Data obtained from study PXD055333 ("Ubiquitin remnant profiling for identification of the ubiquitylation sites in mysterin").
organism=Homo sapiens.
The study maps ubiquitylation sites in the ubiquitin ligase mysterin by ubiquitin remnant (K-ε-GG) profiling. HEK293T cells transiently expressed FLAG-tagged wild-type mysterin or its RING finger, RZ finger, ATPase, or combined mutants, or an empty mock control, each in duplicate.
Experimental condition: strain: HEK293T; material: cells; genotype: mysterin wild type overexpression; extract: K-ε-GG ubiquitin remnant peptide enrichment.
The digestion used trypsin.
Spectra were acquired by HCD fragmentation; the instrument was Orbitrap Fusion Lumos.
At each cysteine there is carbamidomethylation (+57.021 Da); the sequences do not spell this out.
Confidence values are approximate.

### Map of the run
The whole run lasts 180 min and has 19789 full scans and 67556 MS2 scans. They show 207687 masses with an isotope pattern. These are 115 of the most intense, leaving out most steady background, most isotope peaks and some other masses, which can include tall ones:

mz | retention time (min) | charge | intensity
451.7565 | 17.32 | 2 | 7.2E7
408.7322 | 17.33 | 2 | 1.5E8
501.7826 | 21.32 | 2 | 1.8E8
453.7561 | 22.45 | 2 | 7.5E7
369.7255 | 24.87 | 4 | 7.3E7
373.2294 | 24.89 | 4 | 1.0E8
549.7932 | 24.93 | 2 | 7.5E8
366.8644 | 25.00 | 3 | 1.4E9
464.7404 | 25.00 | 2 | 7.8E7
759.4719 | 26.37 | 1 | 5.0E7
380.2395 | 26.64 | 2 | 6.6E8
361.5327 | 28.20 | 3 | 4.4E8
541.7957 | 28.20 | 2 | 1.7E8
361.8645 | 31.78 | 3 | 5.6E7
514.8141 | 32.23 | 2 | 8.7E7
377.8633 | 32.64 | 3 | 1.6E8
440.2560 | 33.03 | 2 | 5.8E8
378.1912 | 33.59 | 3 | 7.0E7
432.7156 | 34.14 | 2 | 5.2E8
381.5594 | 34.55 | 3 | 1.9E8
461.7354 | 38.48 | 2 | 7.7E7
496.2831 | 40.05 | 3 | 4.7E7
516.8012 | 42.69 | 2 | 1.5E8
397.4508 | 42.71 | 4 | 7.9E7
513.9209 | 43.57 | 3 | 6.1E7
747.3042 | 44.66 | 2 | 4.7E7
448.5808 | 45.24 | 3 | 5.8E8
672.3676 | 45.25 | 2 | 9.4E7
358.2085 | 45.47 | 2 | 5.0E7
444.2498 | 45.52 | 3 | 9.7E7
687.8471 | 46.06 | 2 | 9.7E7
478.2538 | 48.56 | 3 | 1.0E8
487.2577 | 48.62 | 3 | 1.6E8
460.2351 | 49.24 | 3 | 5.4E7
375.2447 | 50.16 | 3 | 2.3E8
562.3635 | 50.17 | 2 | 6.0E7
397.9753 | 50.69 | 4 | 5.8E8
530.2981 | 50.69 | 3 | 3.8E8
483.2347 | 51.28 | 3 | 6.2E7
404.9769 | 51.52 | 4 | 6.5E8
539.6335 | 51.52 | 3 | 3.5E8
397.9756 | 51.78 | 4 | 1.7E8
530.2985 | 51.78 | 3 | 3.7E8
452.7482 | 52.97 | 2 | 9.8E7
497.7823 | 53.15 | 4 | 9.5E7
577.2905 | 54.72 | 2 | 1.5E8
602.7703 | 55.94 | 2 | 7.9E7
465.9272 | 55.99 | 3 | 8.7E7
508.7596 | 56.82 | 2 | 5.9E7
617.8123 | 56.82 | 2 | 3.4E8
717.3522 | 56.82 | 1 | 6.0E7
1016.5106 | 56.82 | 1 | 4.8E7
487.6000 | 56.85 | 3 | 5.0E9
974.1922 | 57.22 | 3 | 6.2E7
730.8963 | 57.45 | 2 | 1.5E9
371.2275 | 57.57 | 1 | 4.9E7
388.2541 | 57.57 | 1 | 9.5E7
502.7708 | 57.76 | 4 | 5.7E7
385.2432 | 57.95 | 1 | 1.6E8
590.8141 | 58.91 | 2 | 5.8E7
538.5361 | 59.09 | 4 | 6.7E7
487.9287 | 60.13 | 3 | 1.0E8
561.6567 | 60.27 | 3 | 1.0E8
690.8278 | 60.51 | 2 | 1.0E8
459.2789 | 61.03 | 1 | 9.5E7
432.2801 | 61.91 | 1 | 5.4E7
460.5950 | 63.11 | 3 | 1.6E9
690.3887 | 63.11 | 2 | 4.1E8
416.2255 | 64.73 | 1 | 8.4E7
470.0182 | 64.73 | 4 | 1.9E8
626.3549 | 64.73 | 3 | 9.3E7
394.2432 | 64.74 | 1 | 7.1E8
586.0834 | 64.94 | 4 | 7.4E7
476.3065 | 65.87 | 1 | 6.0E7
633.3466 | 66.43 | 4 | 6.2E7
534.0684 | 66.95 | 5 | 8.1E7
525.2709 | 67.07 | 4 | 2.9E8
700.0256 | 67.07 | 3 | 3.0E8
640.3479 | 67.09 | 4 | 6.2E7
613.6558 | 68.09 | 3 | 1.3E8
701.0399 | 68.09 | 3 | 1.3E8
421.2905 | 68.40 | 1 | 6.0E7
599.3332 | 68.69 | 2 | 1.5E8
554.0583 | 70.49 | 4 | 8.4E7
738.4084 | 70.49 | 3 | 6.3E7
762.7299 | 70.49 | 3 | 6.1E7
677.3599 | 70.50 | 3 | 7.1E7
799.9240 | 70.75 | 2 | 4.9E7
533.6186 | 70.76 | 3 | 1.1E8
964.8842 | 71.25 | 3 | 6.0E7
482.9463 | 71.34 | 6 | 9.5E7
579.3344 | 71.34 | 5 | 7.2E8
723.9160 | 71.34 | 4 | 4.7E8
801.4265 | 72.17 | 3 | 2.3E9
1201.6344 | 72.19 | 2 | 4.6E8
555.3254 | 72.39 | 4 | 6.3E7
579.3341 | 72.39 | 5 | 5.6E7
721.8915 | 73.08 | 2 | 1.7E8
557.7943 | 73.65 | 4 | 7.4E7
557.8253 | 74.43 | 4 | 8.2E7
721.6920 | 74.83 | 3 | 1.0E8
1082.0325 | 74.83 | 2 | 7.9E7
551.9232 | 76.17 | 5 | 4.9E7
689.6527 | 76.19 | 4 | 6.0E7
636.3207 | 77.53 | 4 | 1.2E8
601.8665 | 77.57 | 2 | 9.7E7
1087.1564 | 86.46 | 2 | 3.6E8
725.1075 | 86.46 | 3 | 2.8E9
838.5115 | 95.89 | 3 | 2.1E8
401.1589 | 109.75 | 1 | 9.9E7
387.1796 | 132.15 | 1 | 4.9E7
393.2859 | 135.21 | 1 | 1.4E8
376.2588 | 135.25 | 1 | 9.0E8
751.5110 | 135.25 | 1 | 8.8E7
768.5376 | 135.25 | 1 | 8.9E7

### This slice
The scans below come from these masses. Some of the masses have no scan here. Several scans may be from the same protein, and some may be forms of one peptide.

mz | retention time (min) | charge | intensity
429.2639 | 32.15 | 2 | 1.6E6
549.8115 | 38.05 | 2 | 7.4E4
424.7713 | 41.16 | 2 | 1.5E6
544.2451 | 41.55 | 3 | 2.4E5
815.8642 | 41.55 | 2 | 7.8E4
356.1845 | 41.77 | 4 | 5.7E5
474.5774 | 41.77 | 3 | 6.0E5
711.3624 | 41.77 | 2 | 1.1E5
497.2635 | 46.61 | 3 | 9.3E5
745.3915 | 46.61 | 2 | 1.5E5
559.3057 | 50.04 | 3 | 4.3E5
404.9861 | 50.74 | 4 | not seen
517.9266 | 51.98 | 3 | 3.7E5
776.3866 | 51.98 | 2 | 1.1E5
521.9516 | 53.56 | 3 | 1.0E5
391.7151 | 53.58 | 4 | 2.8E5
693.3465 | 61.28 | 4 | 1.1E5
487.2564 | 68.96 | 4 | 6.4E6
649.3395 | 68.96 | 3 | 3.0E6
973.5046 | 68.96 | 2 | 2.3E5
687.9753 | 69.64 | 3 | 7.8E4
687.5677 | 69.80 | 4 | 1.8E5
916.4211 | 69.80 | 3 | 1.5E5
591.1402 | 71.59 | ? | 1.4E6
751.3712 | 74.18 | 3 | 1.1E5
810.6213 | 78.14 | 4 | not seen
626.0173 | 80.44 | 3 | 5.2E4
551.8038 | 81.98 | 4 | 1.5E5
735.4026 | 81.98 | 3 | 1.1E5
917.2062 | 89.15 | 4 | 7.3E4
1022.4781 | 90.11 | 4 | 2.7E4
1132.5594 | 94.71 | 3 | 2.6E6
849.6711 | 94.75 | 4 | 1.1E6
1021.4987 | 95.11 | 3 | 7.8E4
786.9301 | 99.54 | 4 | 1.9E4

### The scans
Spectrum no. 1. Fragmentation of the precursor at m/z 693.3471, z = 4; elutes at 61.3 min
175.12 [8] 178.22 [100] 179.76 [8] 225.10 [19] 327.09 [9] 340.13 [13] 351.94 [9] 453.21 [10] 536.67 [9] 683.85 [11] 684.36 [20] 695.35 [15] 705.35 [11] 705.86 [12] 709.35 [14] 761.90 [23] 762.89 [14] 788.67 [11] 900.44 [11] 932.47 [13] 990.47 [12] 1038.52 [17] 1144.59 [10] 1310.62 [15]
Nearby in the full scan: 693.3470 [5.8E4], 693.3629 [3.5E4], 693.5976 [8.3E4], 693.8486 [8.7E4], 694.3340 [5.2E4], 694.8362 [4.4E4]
Ranked matches:
- SHDLK[+114.0429]PN[+0.9840]GGNILVTEENKEEYIR (confidence 85%)
Fragment ions:
175.12 → y1 +R
709.35 → y5
1310.62 → y10
705.35 → y11++ +V
761.90 → y12++ +L
932.47 → y16++
1038.52 → y18++ +PN[+0.9840]
225.10 → b2 +SH
340.13 → b3 +D
453.21 → b4 +L
695.35 → b5 +K[+114.0429]
705.86 → y11++ isotope

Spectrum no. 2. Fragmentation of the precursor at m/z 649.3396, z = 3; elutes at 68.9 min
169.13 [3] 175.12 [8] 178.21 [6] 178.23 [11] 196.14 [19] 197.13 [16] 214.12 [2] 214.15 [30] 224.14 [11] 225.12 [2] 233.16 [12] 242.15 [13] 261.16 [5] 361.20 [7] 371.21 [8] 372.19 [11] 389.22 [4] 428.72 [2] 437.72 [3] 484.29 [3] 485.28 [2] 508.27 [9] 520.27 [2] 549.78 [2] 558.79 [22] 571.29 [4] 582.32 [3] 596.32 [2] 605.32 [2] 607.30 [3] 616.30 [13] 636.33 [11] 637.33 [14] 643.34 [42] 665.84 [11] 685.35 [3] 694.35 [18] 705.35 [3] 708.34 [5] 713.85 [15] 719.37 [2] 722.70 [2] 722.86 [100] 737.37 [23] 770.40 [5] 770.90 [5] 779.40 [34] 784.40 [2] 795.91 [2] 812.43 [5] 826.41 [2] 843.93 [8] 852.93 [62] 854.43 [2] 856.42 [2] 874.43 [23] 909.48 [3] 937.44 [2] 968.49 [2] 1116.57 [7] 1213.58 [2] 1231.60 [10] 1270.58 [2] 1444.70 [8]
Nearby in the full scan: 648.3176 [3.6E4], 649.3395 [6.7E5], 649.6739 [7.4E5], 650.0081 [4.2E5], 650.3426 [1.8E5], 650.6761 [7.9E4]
Ranked matches:
- QIFLGGVDK[+114.0429]HTQFWR (confidence 99%)
Fragment ions:
175.12 → y1 +R
361.20 → y2 +W
508.27 → y3 +F
636.33 → y4 +Q
737.37 → y5 +T
874.43 → y6 +H
437.72 → y6++
1116.57 → y7 +K[+114.0429]
558.79 → y7++
1231.60 → y8 +D
616.30 → y8++
665.84 → y9++ +V
694.35 → y10++ +G
1444.70 → y11 +G
722.86 → y11++
779.40 → y12++ +L
852.93 → y13++ +F
909.48 → y14++ +I
242.15 → b2 +QI
389.22 → b3 +F
605.32 → b10++
719.37 → y5-H2O
856.42 → y6-H2O
428.72 → y6-H2O++
549.78 → y7-H2O++
1213.58 → y8-H2O
607.30 → y8-H2O++
685.35 → y10-H2O++
713.85 → y11-H2O++
770.40 → y12-H2O++
770.90 → y12-NH3++
843.93 → y13-H2O++
224.14 → b2-H2O
225.12 → b2-NH3
371.21 → b3-H2O
372.19 → b3-NH3
484.29 → b4-H2O
485.28 → b4-NH3
812.43 → b8-H2O
596.32 → b10-H2O++
784.40 → b13-H2O++
214.15 → a2
643.34 → precursor-H2O+++
214.12 → internal GGV
233.16 → internal IF-CO
261.16 → internal IF

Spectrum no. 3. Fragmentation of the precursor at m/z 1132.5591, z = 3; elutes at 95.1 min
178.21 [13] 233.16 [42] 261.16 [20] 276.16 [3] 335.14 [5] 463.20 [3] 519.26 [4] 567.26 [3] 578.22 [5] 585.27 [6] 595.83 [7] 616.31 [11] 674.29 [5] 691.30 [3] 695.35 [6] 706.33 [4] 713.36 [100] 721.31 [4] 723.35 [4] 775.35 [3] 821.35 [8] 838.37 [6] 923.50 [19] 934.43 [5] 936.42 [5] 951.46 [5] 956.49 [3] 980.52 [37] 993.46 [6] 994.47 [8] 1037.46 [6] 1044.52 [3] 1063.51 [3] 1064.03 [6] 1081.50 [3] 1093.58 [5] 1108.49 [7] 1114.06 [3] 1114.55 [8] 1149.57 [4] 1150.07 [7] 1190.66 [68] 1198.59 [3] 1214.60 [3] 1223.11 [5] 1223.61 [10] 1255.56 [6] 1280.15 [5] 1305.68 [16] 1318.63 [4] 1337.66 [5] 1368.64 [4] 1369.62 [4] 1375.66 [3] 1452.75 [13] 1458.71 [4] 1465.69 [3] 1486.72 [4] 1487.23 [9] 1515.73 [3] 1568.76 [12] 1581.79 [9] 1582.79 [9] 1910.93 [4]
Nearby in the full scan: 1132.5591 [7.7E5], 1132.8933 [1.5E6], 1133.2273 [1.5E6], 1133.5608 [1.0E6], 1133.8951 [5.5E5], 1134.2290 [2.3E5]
Ranked matches:
- FIYGNQDLFATSQSK[+114.0429]EFDPLGPLPPGWEK (confidence 99%)
Fragment ions:
276.16 → y2 +EK
519.26 → y4 +GW
616.31 → y5 +P
713.36 → y6 +P
923.50 → y8 +PL
980.52 → y9 +G
1190.66 → y11 +PL
595.83 → y11++
1305.68 → y12 +D
1452.75 → y13 +F
1581.79 → y14 +E
1114.06 → y19++
1149.57 → y20++ +A
1223.11 → y21++ +F
1486.72 → y26++
261.16 → b2 +FI
723.35 → b6
838.37 → b7 +D
951.46 → b8 +L
695.35 → y6-H2O
1214.60 → y21-NH3++
706.33 → b6-NH3
821.35 → b7-NH3
934.43 → b8-NH3
1081.50 → b9-NH3
1458.71 → b26-H2O++
233.16 → a2
335.14 → internal YGN
463.20 → internal YGNQ
1150.07 → y20++ isotope
1223.61 → y21++ isotope
1487.23 → y26++ isotope
1582.79 → y14 isotope

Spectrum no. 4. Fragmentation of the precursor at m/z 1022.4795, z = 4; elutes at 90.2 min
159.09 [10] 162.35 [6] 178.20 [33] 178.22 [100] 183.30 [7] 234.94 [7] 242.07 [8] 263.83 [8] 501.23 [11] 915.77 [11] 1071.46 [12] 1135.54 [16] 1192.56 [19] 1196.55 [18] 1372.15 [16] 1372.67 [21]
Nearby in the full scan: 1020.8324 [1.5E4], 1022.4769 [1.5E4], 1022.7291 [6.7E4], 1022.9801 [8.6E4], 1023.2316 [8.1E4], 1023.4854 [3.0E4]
Ranked matches:
- TPSNTPSAEADWSPGLELHPDYK[+114.0429]TWGPEQVCSFLR (confidence 60%)
Fragment ions:
1135.54 → y9
1192.56 → y10 +G
1372.15 → y22++
501.23 → b5
1071.46 → b11
159.09 → imm W

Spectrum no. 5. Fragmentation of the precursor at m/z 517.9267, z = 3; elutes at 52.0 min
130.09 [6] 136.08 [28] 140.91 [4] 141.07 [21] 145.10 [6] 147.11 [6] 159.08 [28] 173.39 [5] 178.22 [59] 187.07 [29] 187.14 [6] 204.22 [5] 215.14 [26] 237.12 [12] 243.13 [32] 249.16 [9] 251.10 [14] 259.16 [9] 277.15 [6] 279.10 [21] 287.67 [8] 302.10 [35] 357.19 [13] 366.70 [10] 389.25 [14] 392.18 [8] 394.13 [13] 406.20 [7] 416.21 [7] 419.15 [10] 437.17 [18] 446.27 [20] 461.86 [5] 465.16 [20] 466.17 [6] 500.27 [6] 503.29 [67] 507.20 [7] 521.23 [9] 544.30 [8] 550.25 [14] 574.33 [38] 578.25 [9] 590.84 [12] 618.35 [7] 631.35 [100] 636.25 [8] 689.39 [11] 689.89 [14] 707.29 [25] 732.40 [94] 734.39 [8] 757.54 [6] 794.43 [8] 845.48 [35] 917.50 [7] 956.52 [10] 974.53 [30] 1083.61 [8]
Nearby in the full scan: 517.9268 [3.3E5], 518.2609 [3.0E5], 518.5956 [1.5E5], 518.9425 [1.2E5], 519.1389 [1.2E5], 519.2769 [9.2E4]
Ranked matches:
- ADDYIEITGAGGK[+114.0429]K (confidence 99%)
Fragment ions:
147.11 → y1 +K
389.25 → y2 +K[+114.0429]
446.27 → y3 +G
503.29 → y4 +G
574.33 → y5 +A
287.67 → y5++
631.35 → y6 +G
732.40 → y7 +T
366.70 → y7++
845.48 → y8 +I
974.53 → y9 +E
187.07 → b2 +AD
302.10 → b3 +D
465.16 → b4 +Y
578.25 → b5 +I
707.29 → b6 +E
130.09 → y1-NH3
956.52 → y9-H2O
159.08 → a2
437.17 → a4
550.25 → a5
187.14 → internal IT-CO
215.14 → internal IT
243.13 → internal IE
249.16 → internal YI-CO
251.10 → internal DY-CO
277.15 → internal YI
279.10 → internal DY
357.19 → internal GGK[+114.0429]
392.18 → internal DYI
394.13 → internal DDY
406.20 → internal YIE
521.23 → internal DYIE
136.08 → imm Y

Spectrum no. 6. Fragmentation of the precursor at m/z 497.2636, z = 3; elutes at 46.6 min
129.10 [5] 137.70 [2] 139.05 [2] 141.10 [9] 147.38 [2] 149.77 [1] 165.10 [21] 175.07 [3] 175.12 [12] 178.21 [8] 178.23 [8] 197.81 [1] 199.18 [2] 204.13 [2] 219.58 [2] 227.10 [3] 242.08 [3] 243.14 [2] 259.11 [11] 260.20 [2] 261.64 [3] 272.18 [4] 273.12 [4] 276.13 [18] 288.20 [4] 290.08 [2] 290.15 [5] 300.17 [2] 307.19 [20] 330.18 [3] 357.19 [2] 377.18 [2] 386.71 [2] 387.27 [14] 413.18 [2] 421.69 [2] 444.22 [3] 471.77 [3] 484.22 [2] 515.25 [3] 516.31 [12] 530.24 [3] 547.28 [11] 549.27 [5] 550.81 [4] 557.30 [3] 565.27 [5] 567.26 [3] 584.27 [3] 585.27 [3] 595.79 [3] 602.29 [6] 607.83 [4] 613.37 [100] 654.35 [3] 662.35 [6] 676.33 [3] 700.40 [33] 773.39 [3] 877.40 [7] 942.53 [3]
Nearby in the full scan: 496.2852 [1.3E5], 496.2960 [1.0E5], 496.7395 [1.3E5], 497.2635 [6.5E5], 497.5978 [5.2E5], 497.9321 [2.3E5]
Ranked matches:
- FQTGNK[+114.0429]SPEVLR (confidence 99%)
Fragment ions:
175.12 → y1 +R
288.20 → y2 +L
387.27 → y3 +V
516.31 → y4 +E
613.37 → y5 +P
307.19 → y5++
700.40 → y6 +S
942.53 → y7 +K[+114.0429]
471.77 → y7++
607.83 → y10++ +TGN
276.13 → b2 +FQ
377.18 → b3 +T
259.11 → b2-NH3
227.10 → internal PE
273.12 → internal TGN
330.18 → internal K[+114.0429]S
357.19 → internal NK[+114.0429]
444.22 → internal NK[+114.0429]S

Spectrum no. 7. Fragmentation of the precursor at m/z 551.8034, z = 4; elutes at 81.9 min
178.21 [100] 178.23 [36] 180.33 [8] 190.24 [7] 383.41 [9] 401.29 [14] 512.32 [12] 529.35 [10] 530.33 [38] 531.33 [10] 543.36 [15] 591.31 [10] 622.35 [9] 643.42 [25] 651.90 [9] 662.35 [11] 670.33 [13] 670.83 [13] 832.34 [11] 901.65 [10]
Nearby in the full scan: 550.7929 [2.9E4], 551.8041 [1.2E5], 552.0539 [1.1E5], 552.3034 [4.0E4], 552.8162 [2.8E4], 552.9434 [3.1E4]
Ranked matches:
- YKADLATDQK[+114.0429]EALLELLR (confidence 85%)
Fragment ions:
401.29 → y3 +LLR
530.33 → y4 +E
643.42 → y5 +L
591.31 → b5
662.35 → b6 +A
512.32 → y4-H2O

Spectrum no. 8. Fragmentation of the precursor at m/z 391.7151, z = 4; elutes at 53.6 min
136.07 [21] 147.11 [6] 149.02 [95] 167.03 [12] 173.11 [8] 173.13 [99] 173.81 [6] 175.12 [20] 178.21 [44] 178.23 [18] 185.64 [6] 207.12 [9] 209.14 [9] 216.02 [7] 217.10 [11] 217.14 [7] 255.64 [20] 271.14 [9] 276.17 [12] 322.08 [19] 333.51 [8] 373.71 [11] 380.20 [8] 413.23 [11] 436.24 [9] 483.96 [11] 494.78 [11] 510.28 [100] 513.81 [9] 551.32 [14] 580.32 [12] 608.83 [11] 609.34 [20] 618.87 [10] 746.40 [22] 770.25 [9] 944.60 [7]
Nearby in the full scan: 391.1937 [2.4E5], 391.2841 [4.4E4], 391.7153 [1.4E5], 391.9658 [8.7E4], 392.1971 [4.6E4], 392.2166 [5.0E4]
Ranked matches:
- SIFDLK[+114.0429]HVPHTR (confidence 99%)
Fragment ions:
175.12 → y1 +R
276.17 → y2 +T
413.23 → y3 +H
207.12 → y3++
510.28 → y4 +P
255.64 → y4++
609.34 → y5 +V
746.40 → y6 +H
373.71 → y6++
494.78 → y7++ +K[+114.0429]
551.32 → y8++ +L
608.83 → y9++ +D
173.13 → a2
380.20 → internal K[+114.0429]H

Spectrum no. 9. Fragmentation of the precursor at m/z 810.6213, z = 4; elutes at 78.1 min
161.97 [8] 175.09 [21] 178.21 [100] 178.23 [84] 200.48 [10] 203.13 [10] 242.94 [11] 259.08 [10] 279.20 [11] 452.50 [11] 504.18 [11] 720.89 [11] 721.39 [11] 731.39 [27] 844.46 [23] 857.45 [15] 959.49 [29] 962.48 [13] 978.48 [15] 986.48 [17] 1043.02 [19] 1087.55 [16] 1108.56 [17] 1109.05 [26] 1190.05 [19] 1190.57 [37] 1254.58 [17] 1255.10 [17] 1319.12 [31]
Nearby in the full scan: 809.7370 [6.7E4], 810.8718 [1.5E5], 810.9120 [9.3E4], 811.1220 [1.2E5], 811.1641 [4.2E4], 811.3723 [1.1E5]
Ranked matches:
- MAADDVEEYMIERPEPEFQDLNEK[+114.0429]AR (confidence 90%)
Fragment ions:
731.39 → y5
844.46 → y6 +L
959.49 → y7 +D
1087.55 → y8 +Q
986.48 → y15++
1043.02 → y16++ +I
1319.12 → y20++
504.18 → b5
175.09 → a2

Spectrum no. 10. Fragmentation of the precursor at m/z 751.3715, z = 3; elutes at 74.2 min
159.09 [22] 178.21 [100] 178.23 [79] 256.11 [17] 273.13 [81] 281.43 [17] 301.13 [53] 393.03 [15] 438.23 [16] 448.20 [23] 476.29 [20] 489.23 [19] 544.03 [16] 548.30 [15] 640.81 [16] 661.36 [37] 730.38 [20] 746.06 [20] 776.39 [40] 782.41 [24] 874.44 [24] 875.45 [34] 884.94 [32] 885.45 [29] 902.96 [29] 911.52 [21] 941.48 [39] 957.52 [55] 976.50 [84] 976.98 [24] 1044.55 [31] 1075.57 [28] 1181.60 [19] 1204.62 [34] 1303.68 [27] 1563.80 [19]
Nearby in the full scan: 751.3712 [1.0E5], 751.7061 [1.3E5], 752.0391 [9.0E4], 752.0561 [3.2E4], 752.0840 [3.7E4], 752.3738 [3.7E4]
Ranked matches:
- NWFGPSPYVEVTVDGQSK[+114.0429]K (confidence 98%)
Fragment ions:
476.29 → y3 +SK[+114.0429]K
661.36 → y5 +GQ
776.39 → y6 +D
875.45 → y7 +V
438.23 → y7++
976.50 → y8 +T
1075.57 → y9 +V
1204.62 → y10 +E
1303.68 → y11 +V
1563.80 → y13 +PY
782.41 → y13++
874.44 → y15++ +PS
902.96 → y16++ +G
301.13 → b2 +NW
448.20 → b3 +F
273.13 → a2
489.23 → internal PYVE
159.09 → imm W

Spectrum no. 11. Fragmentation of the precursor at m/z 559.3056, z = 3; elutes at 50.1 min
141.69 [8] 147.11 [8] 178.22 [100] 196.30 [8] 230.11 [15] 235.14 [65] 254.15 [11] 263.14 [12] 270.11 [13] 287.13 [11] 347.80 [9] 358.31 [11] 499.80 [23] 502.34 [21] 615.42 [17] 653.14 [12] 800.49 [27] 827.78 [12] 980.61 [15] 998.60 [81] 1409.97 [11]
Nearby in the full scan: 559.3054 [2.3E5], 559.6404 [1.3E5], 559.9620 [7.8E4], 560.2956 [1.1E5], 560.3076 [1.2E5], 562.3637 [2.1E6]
Ranked matches:
- YVGETQPTGQIK[+114.0429]IK (confidence 90%)
Fragment ions:
147.11 → y1 +K
502.34 → y3 +K[+114.0429]I
615.42 → y4 +I
800.49 → y6 +GQ
998.60 → y8 +PT
499.80 → y8++
263.14 → b2 +YV
235.14 → a2
230.11 → internal TQ
287.13 → internal TGQ

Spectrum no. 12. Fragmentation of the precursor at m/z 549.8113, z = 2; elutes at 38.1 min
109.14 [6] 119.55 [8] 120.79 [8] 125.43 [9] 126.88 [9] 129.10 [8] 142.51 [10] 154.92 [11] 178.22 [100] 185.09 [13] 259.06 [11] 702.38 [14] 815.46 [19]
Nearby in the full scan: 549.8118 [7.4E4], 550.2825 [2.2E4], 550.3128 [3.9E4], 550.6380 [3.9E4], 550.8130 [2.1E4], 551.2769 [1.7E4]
Ranked matches:
- SPVLDTK[+114.0429]PK (confidence 80%)
- SPVLDTKPK[+114.0429] (confidence 10%)
Fragment ions (best match):
702.38 → y5
815.46 → y6 +L
185.09 → b2 +SP
129.10 → y1-H2O

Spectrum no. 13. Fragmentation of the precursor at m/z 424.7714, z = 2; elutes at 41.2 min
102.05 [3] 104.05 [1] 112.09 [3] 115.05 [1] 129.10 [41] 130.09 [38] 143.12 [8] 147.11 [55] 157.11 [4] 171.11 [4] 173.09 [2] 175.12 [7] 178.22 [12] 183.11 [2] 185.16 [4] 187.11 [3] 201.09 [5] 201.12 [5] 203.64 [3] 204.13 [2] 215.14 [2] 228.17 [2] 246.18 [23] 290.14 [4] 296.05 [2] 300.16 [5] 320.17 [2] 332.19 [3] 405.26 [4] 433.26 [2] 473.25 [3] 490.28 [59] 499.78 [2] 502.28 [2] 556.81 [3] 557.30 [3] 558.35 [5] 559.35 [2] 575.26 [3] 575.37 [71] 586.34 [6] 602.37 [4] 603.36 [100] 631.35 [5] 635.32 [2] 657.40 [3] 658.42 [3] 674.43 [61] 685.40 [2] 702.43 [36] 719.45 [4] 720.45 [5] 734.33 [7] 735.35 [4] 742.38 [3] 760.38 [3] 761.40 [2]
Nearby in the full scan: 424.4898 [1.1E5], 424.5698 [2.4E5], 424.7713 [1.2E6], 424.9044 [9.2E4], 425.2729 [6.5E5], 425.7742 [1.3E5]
Ranked matches:
- RYIGIVK (confidence 95%)
Fragment ions:
147.11 → y1 +K
246.18 → y2 +V
320.17 → b2 +RY
433.26 → b3 +I
490.28 → b4 +G
603.36 → b5 +I
702.43 → b6 +V
129.10 → y1-H2O
130.09 → y1-NH3
228.17 → y2-H2O
473.25 → b4-NH3
586.34 → b5-NH3
685.40 → b6-NH3
405.26 → a3
575.37 → a5
674.43 → a6
143.12 → internal IG-CO
171.11 → internal IG
112.09 → imm R-NH3

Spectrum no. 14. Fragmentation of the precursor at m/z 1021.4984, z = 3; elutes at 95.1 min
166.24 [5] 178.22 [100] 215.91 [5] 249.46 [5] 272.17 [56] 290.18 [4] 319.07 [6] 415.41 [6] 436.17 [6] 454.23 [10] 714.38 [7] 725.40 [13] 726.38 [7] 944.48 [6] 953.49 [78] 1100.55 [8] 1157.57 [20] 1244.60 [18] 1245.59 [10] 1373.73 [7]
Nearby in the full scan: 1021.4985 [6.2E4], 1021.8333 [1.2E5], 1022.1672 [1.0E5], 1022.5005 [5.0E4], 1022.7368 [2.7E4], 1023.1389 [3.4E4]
Ranked matches:
- LTEK[+114.0429]QTEVETVMSEVSGFPMPQLDPR (confidence 90%)
Fragment ions:
272.17 → y2 +PR
725.40 → y6
953.49 → y8 +PM
1100.55 → y9 +F
1157.57 → y10 +G
1244.60 → y11 +S
714.38 → b5
944.48 → b7 +TE

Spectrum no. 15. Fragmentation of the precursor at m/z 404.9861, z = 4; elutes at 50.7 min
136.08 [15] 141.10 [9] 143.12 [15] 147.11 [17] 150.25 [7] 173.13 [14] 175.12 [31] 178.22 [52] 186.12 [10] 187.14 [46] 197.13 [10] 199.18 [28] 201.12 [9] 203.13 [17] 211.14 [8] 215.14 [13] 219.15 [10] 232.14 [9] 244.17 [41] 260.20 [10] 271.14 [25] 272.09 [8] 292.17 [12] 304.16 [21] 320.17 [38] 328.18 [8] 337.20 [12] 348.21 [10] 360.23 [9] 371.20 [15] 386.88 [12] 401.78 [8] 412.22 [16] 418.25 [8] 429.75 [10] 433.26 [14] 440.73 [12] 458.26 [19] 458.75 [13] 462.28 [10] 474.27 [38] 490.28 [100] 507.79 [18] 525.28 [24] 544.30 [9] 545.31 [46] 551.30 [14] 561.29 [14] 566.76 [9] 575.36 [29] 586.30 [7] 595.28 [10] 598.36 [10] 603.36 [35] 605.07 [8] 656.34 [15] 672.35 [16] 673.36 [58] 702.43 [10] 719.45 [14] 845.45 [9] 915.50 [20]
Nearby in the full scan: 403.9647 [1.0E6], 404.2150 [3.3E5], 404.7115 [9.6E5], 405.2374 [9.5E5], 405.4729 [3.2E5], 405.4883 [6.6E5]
Relative to scan 13, this peptide measures about 768.39 Da heavier. Shared peaks include that scan's b2, b3, b4, b5 and b6. Shifted by that mass: scan 13's y1 to 915.50 (y7 here).
Ranked matches:
- RYIGIVK[+114.0429]QAGLER (confidence 99%)
Fragment ions:
175.12 → y1 +R
304.16 → y2 +E
474.27 → y4 +GL
545.31 → y5 +A
673.36 → y6 +Q
915.50 → y7 +K[+114.0429]
458.26 → y7++
507.79 → y8++ +V
320.17 → b2 +RY
433.26 → b3 +I
490.28 → b4 +G
603.36 → b5 +I
702.43 → b6 +V
656.34 → y6-NH3
328.18 → y6-H2O++
292.17 → a2
462.28 → a4
575.36 → a5
371.20 → internal K[+114.0429]Q
136.08 → imm Y

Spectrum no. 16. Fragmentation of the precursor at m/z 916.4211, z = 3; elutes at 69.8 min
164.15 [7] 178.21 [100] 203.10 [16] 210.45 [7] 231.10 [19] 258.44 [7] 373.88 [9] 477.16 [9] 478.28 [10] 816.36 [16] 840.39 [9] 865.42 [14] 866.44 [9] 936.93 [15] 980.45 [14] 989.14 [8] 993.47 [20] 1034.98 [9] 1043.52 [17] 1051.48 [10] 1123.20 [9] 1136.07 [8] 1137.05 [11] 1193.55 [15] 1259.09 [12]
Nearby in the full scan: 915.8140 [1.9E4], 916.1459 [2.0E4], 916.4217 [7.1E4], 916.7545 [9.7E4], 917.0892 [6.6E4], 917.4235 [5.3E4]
Ranked matches:
- TEMDWVLK[+114.0429]HSGPNSADSANDGFVR (confidence 90%)
Fragment ions:
478.28 → y4
865.42 → y8
980.45 → y9 +D
1051.48 → y10 +A
936.93 → y17++
993.47 → y18++ +L
1136.07 → y20++ +WV
1193.55 → y21++ +D
1259.09 → y22++ +M
231.10 → b2 +TE
477.16 → b4 +MD
840.39 → b14-NH3++
203.10 → a2

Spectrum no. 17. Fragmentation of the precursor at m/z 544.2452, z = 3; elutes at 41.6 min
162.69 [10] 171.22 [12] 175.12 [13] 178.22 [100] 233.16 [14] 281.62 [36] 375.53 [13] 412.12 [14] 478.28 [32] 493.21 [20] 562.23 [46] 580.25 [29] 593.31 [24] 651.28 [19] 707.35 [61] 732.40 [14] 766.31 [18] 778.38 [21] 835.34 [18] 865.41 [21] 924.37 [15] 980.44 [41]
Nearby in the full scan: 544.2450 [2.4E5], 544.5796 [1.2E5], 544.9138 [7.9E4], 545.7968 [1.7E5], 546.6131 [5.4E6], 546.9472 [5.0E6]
Against scan 16, the neutral mass is about 1116.53 Da lighter. Shared peaks include that scan's y4, y8 and y9.
Ranked matches:
- HSGPNSADSANDGFVR (confidence 99%)
Fragment ions:
175.12 → y1 +R
478.28 → y4 +GFV
593.31 → y5 +D
707.35 → y6 +N
778.38 → y7 +A
865.41 → y8 +S
980.44 → y9 +D
493.21 → b5
580.25 → b6 +S
651.28 → b7 +A
766.31 → b8 +D
924.37 → b10 +SA
562.23 → b6-H2O
281.62 → b6-H2O++
835.34 → b9-H2O

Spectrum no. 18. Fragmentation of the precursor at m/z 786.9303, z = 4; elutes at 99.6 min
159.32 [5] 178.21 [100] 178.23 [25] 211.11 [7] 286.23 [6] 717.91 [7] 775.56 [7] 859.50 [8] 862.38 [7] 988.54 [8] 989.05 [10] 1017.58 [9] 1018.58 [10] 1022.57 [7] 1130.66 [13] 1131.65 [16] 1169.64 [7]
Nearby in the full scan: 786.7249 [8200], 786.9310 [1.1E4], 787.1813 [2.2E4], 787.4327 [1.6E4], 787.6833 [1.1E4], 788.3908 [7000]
Ranked matches:
- ILNK[+114.0429]PVGLKDLESIDPEFYNSLIWVK (confidence 30%)
- ILNKPVGLK[+114.0429]DLESIDPEFYNSLIWVK (confidence 25%)
Fragment ions (best match):
859.50 → y7
1022.57 → y8 +Y
1169.64 → y9 +F
717.91 → b12++
988.54 → b17++

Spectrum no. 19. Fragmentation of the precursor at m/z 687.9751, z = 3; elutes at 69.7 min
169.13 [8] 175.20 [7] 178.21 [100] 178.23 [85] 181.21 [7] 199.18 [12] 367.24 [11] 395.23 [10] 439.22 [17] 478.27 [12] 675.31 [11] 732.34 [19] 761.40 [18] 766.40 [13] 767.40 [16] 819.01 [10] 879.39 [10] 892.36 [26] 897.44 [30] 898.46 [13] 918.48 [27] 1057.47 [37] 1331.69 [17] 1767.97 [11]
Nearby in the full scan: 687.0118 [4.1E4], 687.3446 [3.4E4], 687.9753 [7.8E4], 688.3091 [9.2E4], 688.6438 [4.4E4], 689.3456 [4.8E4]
Ranked matches:
- SK[+114.0429]DMVCGICMEVVYEK (confidence 90%)
Fragment ions:
439.22 → y3 +YEK
766.40 → y6 +EVV
897.44 → y7 +M
1057.47 → y8 +C
675.31 → b5
892.36 → b7 +CG

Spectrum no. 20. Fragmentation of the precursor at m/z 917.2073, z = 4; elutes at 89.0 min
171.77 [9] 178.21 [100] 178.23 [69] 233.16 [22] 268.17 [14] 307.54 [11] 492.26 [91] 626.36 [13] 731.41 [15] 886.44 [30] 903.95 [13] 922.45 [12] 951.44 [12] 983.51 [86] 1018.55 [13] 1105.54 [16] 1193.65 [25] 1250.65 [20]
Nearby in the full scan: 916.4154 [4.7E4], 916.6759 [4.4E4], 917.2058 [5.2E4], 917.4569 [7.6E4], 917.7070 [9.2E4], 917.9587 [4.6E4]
Ranked matches:
- FIYGNQDLFATSQSK[+114.0429]EFDPLGPLPPGWEK[+114.0429]R (confidence 35%)
Fragment ions:
886.44 → y6
983.51 → y7 +P
492.26 → y7++
1193.65 → y9 +PL
1250.65 → y10 +G
951.44 → b8
233.16 → a2
268.17 → internal PLG

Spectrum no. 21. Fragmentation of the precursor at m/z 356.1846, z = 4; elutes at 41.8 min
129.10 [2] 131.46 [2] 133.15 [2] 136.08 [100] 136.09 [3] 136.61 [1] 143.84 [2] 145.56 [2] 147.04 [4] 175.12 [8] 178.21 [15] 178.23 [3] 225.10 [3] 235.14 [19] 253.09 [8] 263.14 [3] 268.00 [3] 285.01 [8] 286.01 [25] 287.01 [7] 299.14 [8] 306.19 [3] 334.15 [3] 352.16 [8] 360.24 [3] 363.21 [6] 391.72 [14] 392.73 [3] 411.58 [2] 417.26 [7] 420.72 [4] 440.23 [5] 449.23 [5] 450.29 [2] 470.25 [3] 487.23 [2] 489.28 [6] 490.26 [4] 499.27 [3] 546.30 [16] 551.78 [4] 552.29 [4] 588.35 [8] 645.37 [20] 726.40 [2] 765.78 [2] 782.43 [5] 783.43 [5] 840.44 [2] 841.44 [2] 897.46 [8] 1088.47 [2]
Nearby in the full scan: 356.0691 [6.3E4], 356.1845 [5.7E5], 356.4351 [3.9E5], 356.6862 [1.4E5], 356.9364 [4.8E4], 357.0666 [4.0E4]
Ranked matches:
- VYYVDHVEK[+114.0429]R (confidence 99%)
Fragment ions:
175.12 → y1 +R
417.26 → y2 +K[+114.0429]
546.30 → y3 +E
645.37 → y4 +V
782.43 → y5 +H
391.72 → y5++
897.46 → y6 +D
449.23 → y6++
263.14 → b2 +VY
440.23 → y6-H2O++
235.14 → a2
225.10 → internal DH-CO
253.09 → internal DH
352.16 → internal VDH
136.08 → imm Y

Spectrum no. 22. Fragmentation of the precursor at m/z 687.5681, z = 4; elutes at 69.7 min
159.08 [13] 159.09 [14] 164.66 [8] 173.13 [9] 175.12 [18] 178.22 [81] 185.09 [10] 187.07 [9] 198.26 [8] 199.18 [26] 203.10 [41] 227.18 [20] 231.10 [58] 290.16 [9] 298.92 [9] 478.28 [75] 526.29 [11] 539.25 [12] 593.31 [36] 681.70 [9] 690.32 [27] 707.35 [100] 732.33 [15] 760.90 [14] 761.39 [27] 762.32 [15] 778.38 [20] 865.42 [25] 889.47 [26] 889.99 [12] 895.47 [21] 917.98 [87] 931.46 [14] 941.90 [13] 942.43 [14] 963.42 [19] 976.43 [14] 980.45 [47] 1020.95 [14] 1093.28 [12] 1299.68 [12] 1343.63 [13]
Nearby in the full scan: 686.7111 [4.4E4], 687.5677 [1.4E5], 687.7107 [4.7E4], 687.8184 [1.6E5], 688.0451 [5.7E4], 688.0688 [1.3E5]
Same neutral mass as scan 16, in a different charge state and at about the same time. Shared peaks include scan 16's b2, y4, y8 and y9.
Ranked matches:
- TEMDWVLK[+114.0429]HSGPNSADSANDGFVR (confidence 90%)
Fragment ions:
175.12 → y1 +R
478.28 → y4 +GFV
593.31 → y5 +D
707.35 → y6 +N
778.38 → y7 +A
865.42 → y8 +S
980.45 → y9 +D
231.10 → b2 +TE
762.32 → b6
1020.95 → b18++
690.32 → y6-NH3
963.42 → y9-NH3
976.43 → b17-H2O++
203.10 → a2
159.08 → internal SA
187.07 → internal AD
159.09 → imm W

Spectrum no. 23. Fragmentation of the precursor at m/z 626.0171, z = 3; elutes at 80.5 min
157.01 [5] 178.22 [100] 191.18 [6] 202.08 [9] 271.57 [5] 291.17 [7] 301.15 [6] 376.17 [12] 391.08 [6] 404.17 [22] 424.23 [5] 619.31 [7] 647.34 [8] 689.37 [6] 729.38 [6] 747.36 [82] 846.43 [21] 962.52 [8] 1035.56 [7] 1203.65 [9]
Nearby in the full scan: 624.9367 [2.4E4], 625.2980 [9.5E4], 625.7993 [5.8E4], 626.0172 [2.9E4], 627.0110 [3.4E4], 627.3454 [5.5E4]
Ranked matches: unknown

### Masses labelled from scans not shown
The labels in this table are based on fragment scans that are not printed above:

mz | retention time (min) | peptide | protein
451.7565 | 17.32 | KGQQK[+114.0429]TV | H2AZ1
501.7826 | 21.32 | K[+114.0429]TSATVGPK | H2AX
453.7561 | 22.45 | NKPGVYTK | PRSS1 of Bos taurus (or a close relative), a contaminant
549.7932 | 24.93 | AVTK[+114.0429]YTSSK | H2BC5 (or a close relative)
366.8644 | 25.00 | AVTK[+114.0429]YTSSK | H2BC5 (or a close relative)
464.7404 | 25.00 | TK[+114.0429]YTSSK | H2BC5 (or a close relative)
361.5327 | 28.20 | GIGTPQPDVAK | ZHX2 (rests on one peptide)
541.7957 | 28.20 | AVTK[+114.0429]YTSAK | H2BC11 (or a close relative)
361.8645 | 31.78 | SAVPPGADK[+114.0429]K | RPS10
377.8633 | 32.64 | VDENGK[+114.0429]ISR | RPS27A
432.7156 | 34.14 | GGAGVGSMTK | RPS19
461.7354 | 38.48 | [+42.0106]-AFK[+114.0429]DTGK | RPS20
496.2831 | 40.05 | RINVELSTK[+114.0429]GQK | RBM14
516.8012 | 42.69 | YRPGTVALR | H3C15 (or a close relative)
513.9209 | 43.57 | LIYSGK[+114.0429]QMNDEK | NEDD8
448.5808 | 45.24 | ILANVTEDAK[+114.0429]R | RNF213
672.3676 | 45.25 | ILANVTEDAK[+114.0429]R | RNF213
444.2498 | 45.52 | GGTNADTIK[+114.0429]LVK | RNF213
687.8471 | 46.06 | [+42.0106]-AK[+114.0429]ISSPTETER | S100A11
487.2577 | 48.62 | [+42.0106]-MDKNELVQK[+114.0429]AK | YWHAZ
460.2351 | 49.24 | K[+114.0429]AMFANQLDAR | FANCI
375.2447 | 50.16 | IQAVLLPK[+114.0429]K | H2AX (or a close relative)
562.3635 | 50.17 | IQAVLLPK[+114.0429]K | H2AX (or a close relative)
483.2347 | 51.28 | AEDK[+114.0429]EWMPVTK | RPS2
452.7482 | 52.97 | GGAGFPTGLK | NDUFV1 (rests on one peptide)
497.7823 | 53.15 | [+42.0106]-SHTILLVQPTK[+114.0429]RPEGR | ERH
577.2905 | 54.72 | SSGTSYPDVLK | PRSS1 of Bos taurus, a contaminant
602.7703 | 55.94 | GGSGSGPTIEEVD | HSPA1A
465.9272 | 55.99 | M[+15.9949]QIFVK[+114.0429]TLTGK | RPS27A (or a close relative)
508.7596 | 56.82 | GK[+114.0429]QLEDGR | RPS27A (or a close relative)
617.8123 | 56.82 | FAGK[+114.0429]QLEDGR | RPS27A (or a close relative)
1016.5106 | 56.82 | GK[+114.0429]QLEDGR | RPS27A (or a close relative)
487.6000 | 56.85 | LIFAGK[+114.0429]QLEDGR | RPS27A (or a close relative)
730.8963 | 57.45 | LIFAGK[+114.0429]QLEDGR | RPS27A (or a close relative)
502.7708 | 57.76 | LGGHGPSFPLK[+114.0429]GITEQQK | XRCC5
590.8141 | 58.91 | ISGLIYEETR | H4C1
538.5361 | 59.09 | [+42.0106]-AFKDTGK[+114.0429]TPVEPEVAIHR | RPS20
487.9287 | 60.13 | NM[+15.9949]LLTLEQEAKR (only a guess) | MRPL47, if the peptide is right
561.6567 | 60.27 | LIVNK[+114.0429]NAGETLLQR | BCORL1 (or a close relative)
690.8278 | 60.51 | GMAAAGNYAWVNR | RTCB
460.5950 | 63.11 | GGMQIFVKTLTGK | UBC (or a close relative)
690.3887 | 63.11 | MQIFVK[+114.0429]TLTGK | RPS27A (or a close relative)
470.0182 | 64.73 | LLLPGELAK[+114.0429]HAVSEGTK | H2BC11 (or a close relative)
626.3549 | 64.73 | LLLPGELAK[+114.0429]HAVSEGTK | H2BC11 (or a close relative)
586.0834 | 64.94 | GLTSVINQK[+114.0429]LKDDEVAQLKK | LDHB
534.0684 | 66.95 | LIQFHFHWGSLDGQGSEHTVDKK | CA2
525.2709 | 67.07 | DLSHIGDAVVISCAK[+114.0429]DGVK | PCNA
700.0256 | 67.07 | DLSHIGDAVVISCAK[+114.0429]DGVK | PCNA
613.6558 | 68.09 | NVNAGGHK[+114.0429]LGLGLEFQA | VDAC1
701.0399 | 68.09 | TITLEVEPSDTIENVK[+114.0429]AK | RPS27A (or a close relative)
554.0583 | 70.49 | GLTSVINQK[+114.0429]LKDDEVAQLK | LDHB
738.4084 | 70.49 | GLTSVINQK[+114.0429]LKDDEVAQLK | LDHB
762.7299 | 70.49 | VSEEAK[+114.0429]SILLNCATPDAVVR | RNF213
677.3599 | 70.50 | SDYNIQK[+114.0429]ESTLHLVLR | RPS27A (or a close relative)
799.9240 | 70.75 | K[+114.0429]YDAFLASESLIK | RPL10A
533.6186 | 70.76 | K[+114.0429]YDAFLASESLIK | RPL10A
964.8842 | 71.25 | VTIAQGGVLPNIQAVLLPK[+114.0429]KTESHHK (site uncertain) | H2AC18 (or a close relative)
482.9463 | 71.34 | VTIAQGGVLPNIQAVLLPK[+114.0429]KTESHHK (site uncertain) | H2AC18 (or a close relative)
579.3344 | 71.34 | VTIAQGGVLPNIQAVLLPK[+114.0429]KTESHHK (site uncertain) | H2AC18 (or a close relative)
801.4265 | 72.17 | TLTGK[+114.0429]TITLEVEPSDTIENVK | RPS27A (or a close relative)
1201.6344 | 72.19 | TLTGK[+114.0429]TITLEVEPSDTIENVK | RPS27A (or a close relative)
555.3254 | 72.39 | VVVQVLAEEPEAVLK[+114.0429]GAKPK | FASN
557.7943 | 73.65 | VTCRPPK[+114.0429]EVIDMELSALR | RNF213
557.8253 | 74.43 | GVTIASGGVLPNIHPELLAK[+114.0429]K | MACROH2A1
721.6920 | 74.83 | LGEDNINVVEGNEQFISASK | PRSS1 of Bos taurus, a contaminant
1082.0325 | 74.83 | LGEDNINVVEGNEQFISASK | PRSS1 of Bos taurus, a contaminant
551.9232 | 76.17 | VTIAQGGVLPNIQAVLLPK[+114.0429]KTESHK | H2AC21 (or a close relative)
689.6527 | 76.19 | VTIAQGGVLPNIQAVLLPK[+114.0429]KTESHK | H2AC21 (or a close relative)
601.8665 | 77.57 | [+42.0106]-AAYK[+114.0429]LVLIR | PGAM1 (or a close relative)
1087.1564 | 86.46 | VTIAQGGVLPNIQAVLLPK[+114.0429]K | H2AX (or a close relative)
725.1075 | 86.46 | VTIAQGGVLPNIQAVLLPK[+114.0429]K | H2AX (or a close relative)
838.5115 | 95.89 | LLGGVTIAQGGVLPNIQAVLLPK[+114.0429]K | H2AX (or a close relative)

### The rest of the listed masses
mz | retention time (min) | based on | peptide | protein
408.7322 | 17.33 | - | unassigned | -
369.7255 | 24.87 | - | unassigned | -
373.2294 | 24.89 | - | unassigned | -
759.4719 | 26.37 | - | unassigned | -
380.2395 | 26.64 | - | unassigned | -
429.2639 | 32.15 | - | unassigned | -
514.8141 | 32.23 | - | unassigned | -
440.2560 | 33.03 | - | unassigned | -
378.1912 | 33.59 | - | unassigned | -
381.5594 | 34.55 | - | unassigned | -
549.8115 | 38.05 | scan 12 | SPVLDTK[+114.0429]PK (site uncertain) | CLCC1
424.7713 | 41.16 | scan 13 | RYIGIVK | HNRNPF
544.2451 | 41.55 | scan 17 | HSGPNSADSANDGFVR | HNRNPF
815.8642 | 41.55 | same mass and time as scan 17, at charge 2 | HSGPNSADSANDGFVR | HNRNPF
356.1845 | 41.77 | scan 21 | VYYVDHVEK[+114.0429]R | ITCH
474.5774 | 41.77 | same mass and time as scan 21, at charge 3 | VYYVDHVEK[+114.0429]R | ITCH
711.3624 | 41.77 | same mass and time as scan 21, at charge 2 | VYYVDHVEK[+114.0429]R | ITCH
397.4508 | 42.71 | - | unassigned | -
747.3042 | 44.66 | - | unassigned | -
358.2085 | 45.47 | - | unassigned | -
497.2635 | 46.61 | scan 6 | FQTGNK[+114.0429]SPEVLR | CLCC1
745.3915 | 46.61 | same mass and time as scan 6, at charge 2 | FQTGNK[+114.0429]SPEVLR | CLCC1
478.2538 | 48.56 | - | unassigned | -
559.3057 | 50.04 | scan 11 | YVGETQPTGQIK[+114.0429]IK | SAMHD1
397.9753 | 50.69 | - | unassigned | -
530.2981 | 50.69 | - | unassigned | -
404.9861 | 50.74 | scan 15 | RYIGIVK[+114.0429]QAGLER | HNRNPF
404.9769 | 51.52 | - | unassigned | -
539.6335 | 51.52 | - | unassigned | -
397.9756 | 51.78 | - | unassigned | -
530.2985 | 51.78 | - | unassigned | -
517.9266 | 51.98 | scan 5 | ADDYIEITGAGGK[+114.0429]K | SAMHD1
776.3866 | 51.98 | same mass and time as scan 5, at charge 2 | ADDYIEITGAGGK[+114.0429]K | SAMHD1
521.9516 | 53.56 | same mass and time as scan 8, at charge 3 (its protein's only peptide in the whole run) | SIFDLK[+114.0429]HVPHTR | WDR73 (rests on one peptide)
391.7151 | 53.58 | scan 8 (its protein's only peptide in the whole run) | SIFDLK[+114.0429]HVPHTR | WDR73 (rests on one peptide)
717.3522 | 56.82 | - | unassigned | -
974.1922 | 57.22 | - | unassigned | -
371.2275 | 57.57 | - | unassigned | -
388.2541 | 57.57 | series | probably an ethoxylated polymer, in a series 44.026 Da apart in neutral mass | -
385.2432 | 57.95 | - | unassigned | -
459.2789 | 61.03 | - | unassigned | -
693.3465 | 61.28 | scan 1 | SHDLK[+114.0429]PN[+0.9840]GGNILVTEENKEEYIR | ITCH
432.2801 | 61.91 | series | probably an ethoxylated polymer, in a series 44.026 Da apart in neutral mass | -
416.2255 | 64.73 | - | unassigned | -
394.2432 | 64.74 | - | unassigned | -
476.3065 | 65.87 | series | probably an ethoxylated polymer, in a series 44.026 Da apart in neutral mass | -
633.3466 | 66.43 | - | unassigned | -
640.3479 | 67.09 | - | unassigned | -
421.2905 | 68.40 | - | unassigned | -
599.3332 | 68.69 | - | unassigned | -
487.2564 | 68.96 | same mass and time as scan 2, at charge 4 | QIFLGGVDK[+114.0429]HTQFWR | SLC25A6
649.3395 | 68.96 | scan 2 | QIFLGGVDK[+114.0429]HTQFWR | SLC25A6
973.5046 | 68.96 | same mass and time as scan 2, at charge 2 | QIFLGGVDK[+114.0429]HTQFWR | SLC25A6
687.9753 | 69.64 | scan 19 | SK[+114.0429]DMVCGICMEVVYEK | MKRN1
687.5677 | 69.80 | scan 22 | TEMDWVLK[+114.0429]HSGPNSADSANDGFVR | HNRNPF
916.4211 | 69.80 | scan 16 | TEMDWVLK[+114.0429]HSGPNSADSANDGFVR | HNRNPF
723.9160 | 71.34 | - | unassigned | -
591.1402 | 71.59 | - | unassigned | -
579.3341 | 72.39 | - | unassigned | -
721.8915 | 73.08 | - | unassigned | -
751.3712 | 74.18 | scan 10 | NWFGPSPYVEVTVDGQSK[+114.0429]K | ITCH
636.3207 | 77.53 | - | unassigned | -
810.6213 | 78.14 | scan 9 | MAADDVEEYMIERPEPEFQDLNEK[+114.0429]AR | PDCD10
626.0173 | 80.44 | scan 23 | unassigned | -
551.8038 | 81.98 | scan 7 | YKADLATDQK[+114.0429]EALLELLR | BYSL
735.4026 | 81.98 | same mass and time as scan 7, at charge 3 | YKADLATDQK[+114.0429]EALLELLR | BYSL
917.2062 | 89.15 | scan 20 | FIYGNQDLFATSQSK[+114.0429]EFDPLGPLPPGWEK[+114.0429]R (only a guess) | ITCH, if the peptide is right
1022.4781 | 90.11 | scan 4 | TPSNTPSAEADWSPGLELHPDYK[+114.0429]TWGPEQVCSFLR (uncertain) | SAMHD1, if the peptide is right
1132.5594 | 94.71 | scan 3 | FIYGNQDLFATSQSK[+114.0429]EFDPLGPLPPGWEK | ITCH
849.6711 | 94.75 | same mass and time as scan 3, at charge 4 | FIYGNQDLFATSQSK[+114.0429]EFDPLGPLPPGWEK | ITCH
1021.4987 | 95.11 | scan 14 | LTEK[+114.0429]QTEVETVMSEVSGFPMPQLDPR | BYSL
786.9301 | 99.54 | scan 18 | ILNK[+114.0429]PVGLKDLESIDPEFYNSLIWVK (only a guess) | ITCH, if the peptide is right
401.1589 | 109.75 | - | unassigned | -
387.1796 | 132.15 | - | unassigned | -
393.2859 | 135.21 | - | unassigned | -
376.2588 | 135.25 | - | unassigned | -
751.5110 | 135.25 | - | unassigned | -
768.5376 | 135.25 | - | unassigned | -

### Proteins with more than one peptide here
- Scans 1, 3, 10 and 21: 4 peptides of E3 ubiquitin-protein ligase Itchy homolog (ITCH, Q96J02). These scans cover residues 35-53, 342-351, 418-446 and 717-739 of its 903 residues. Scans 18 and 20 may belong here too.
- Scans 5 and 11: 2 peptides of Deoxynucleoside triphosphate triphosphohydrolase SAMHD1 (SAMHD1, Q9Y3Z3). These scans cover residues 393-406 and 456-469 of its 626 residues. Scan 4 may belong here too.
- Scans 6 and 12: 2 peptides of Chloride channel CLIC-like protein 1 (CLCC1, Q96S66). These scans cover residues 432-443 and 464-472 of its 551 residues.
- Scans 7 and 14: 2 peptides of Bystin (BYSL, Q13895). These scans cover residues 155-180 and 389-406 of its 437 residues.
- Scans 13, 15, 16, 17 and 22: 4 peptides of Heterogeneous nuclear ribonucleoprotein F (HNRNPF, P52597). These scans cover residues 91-114 and 218-230 of its 415 residues.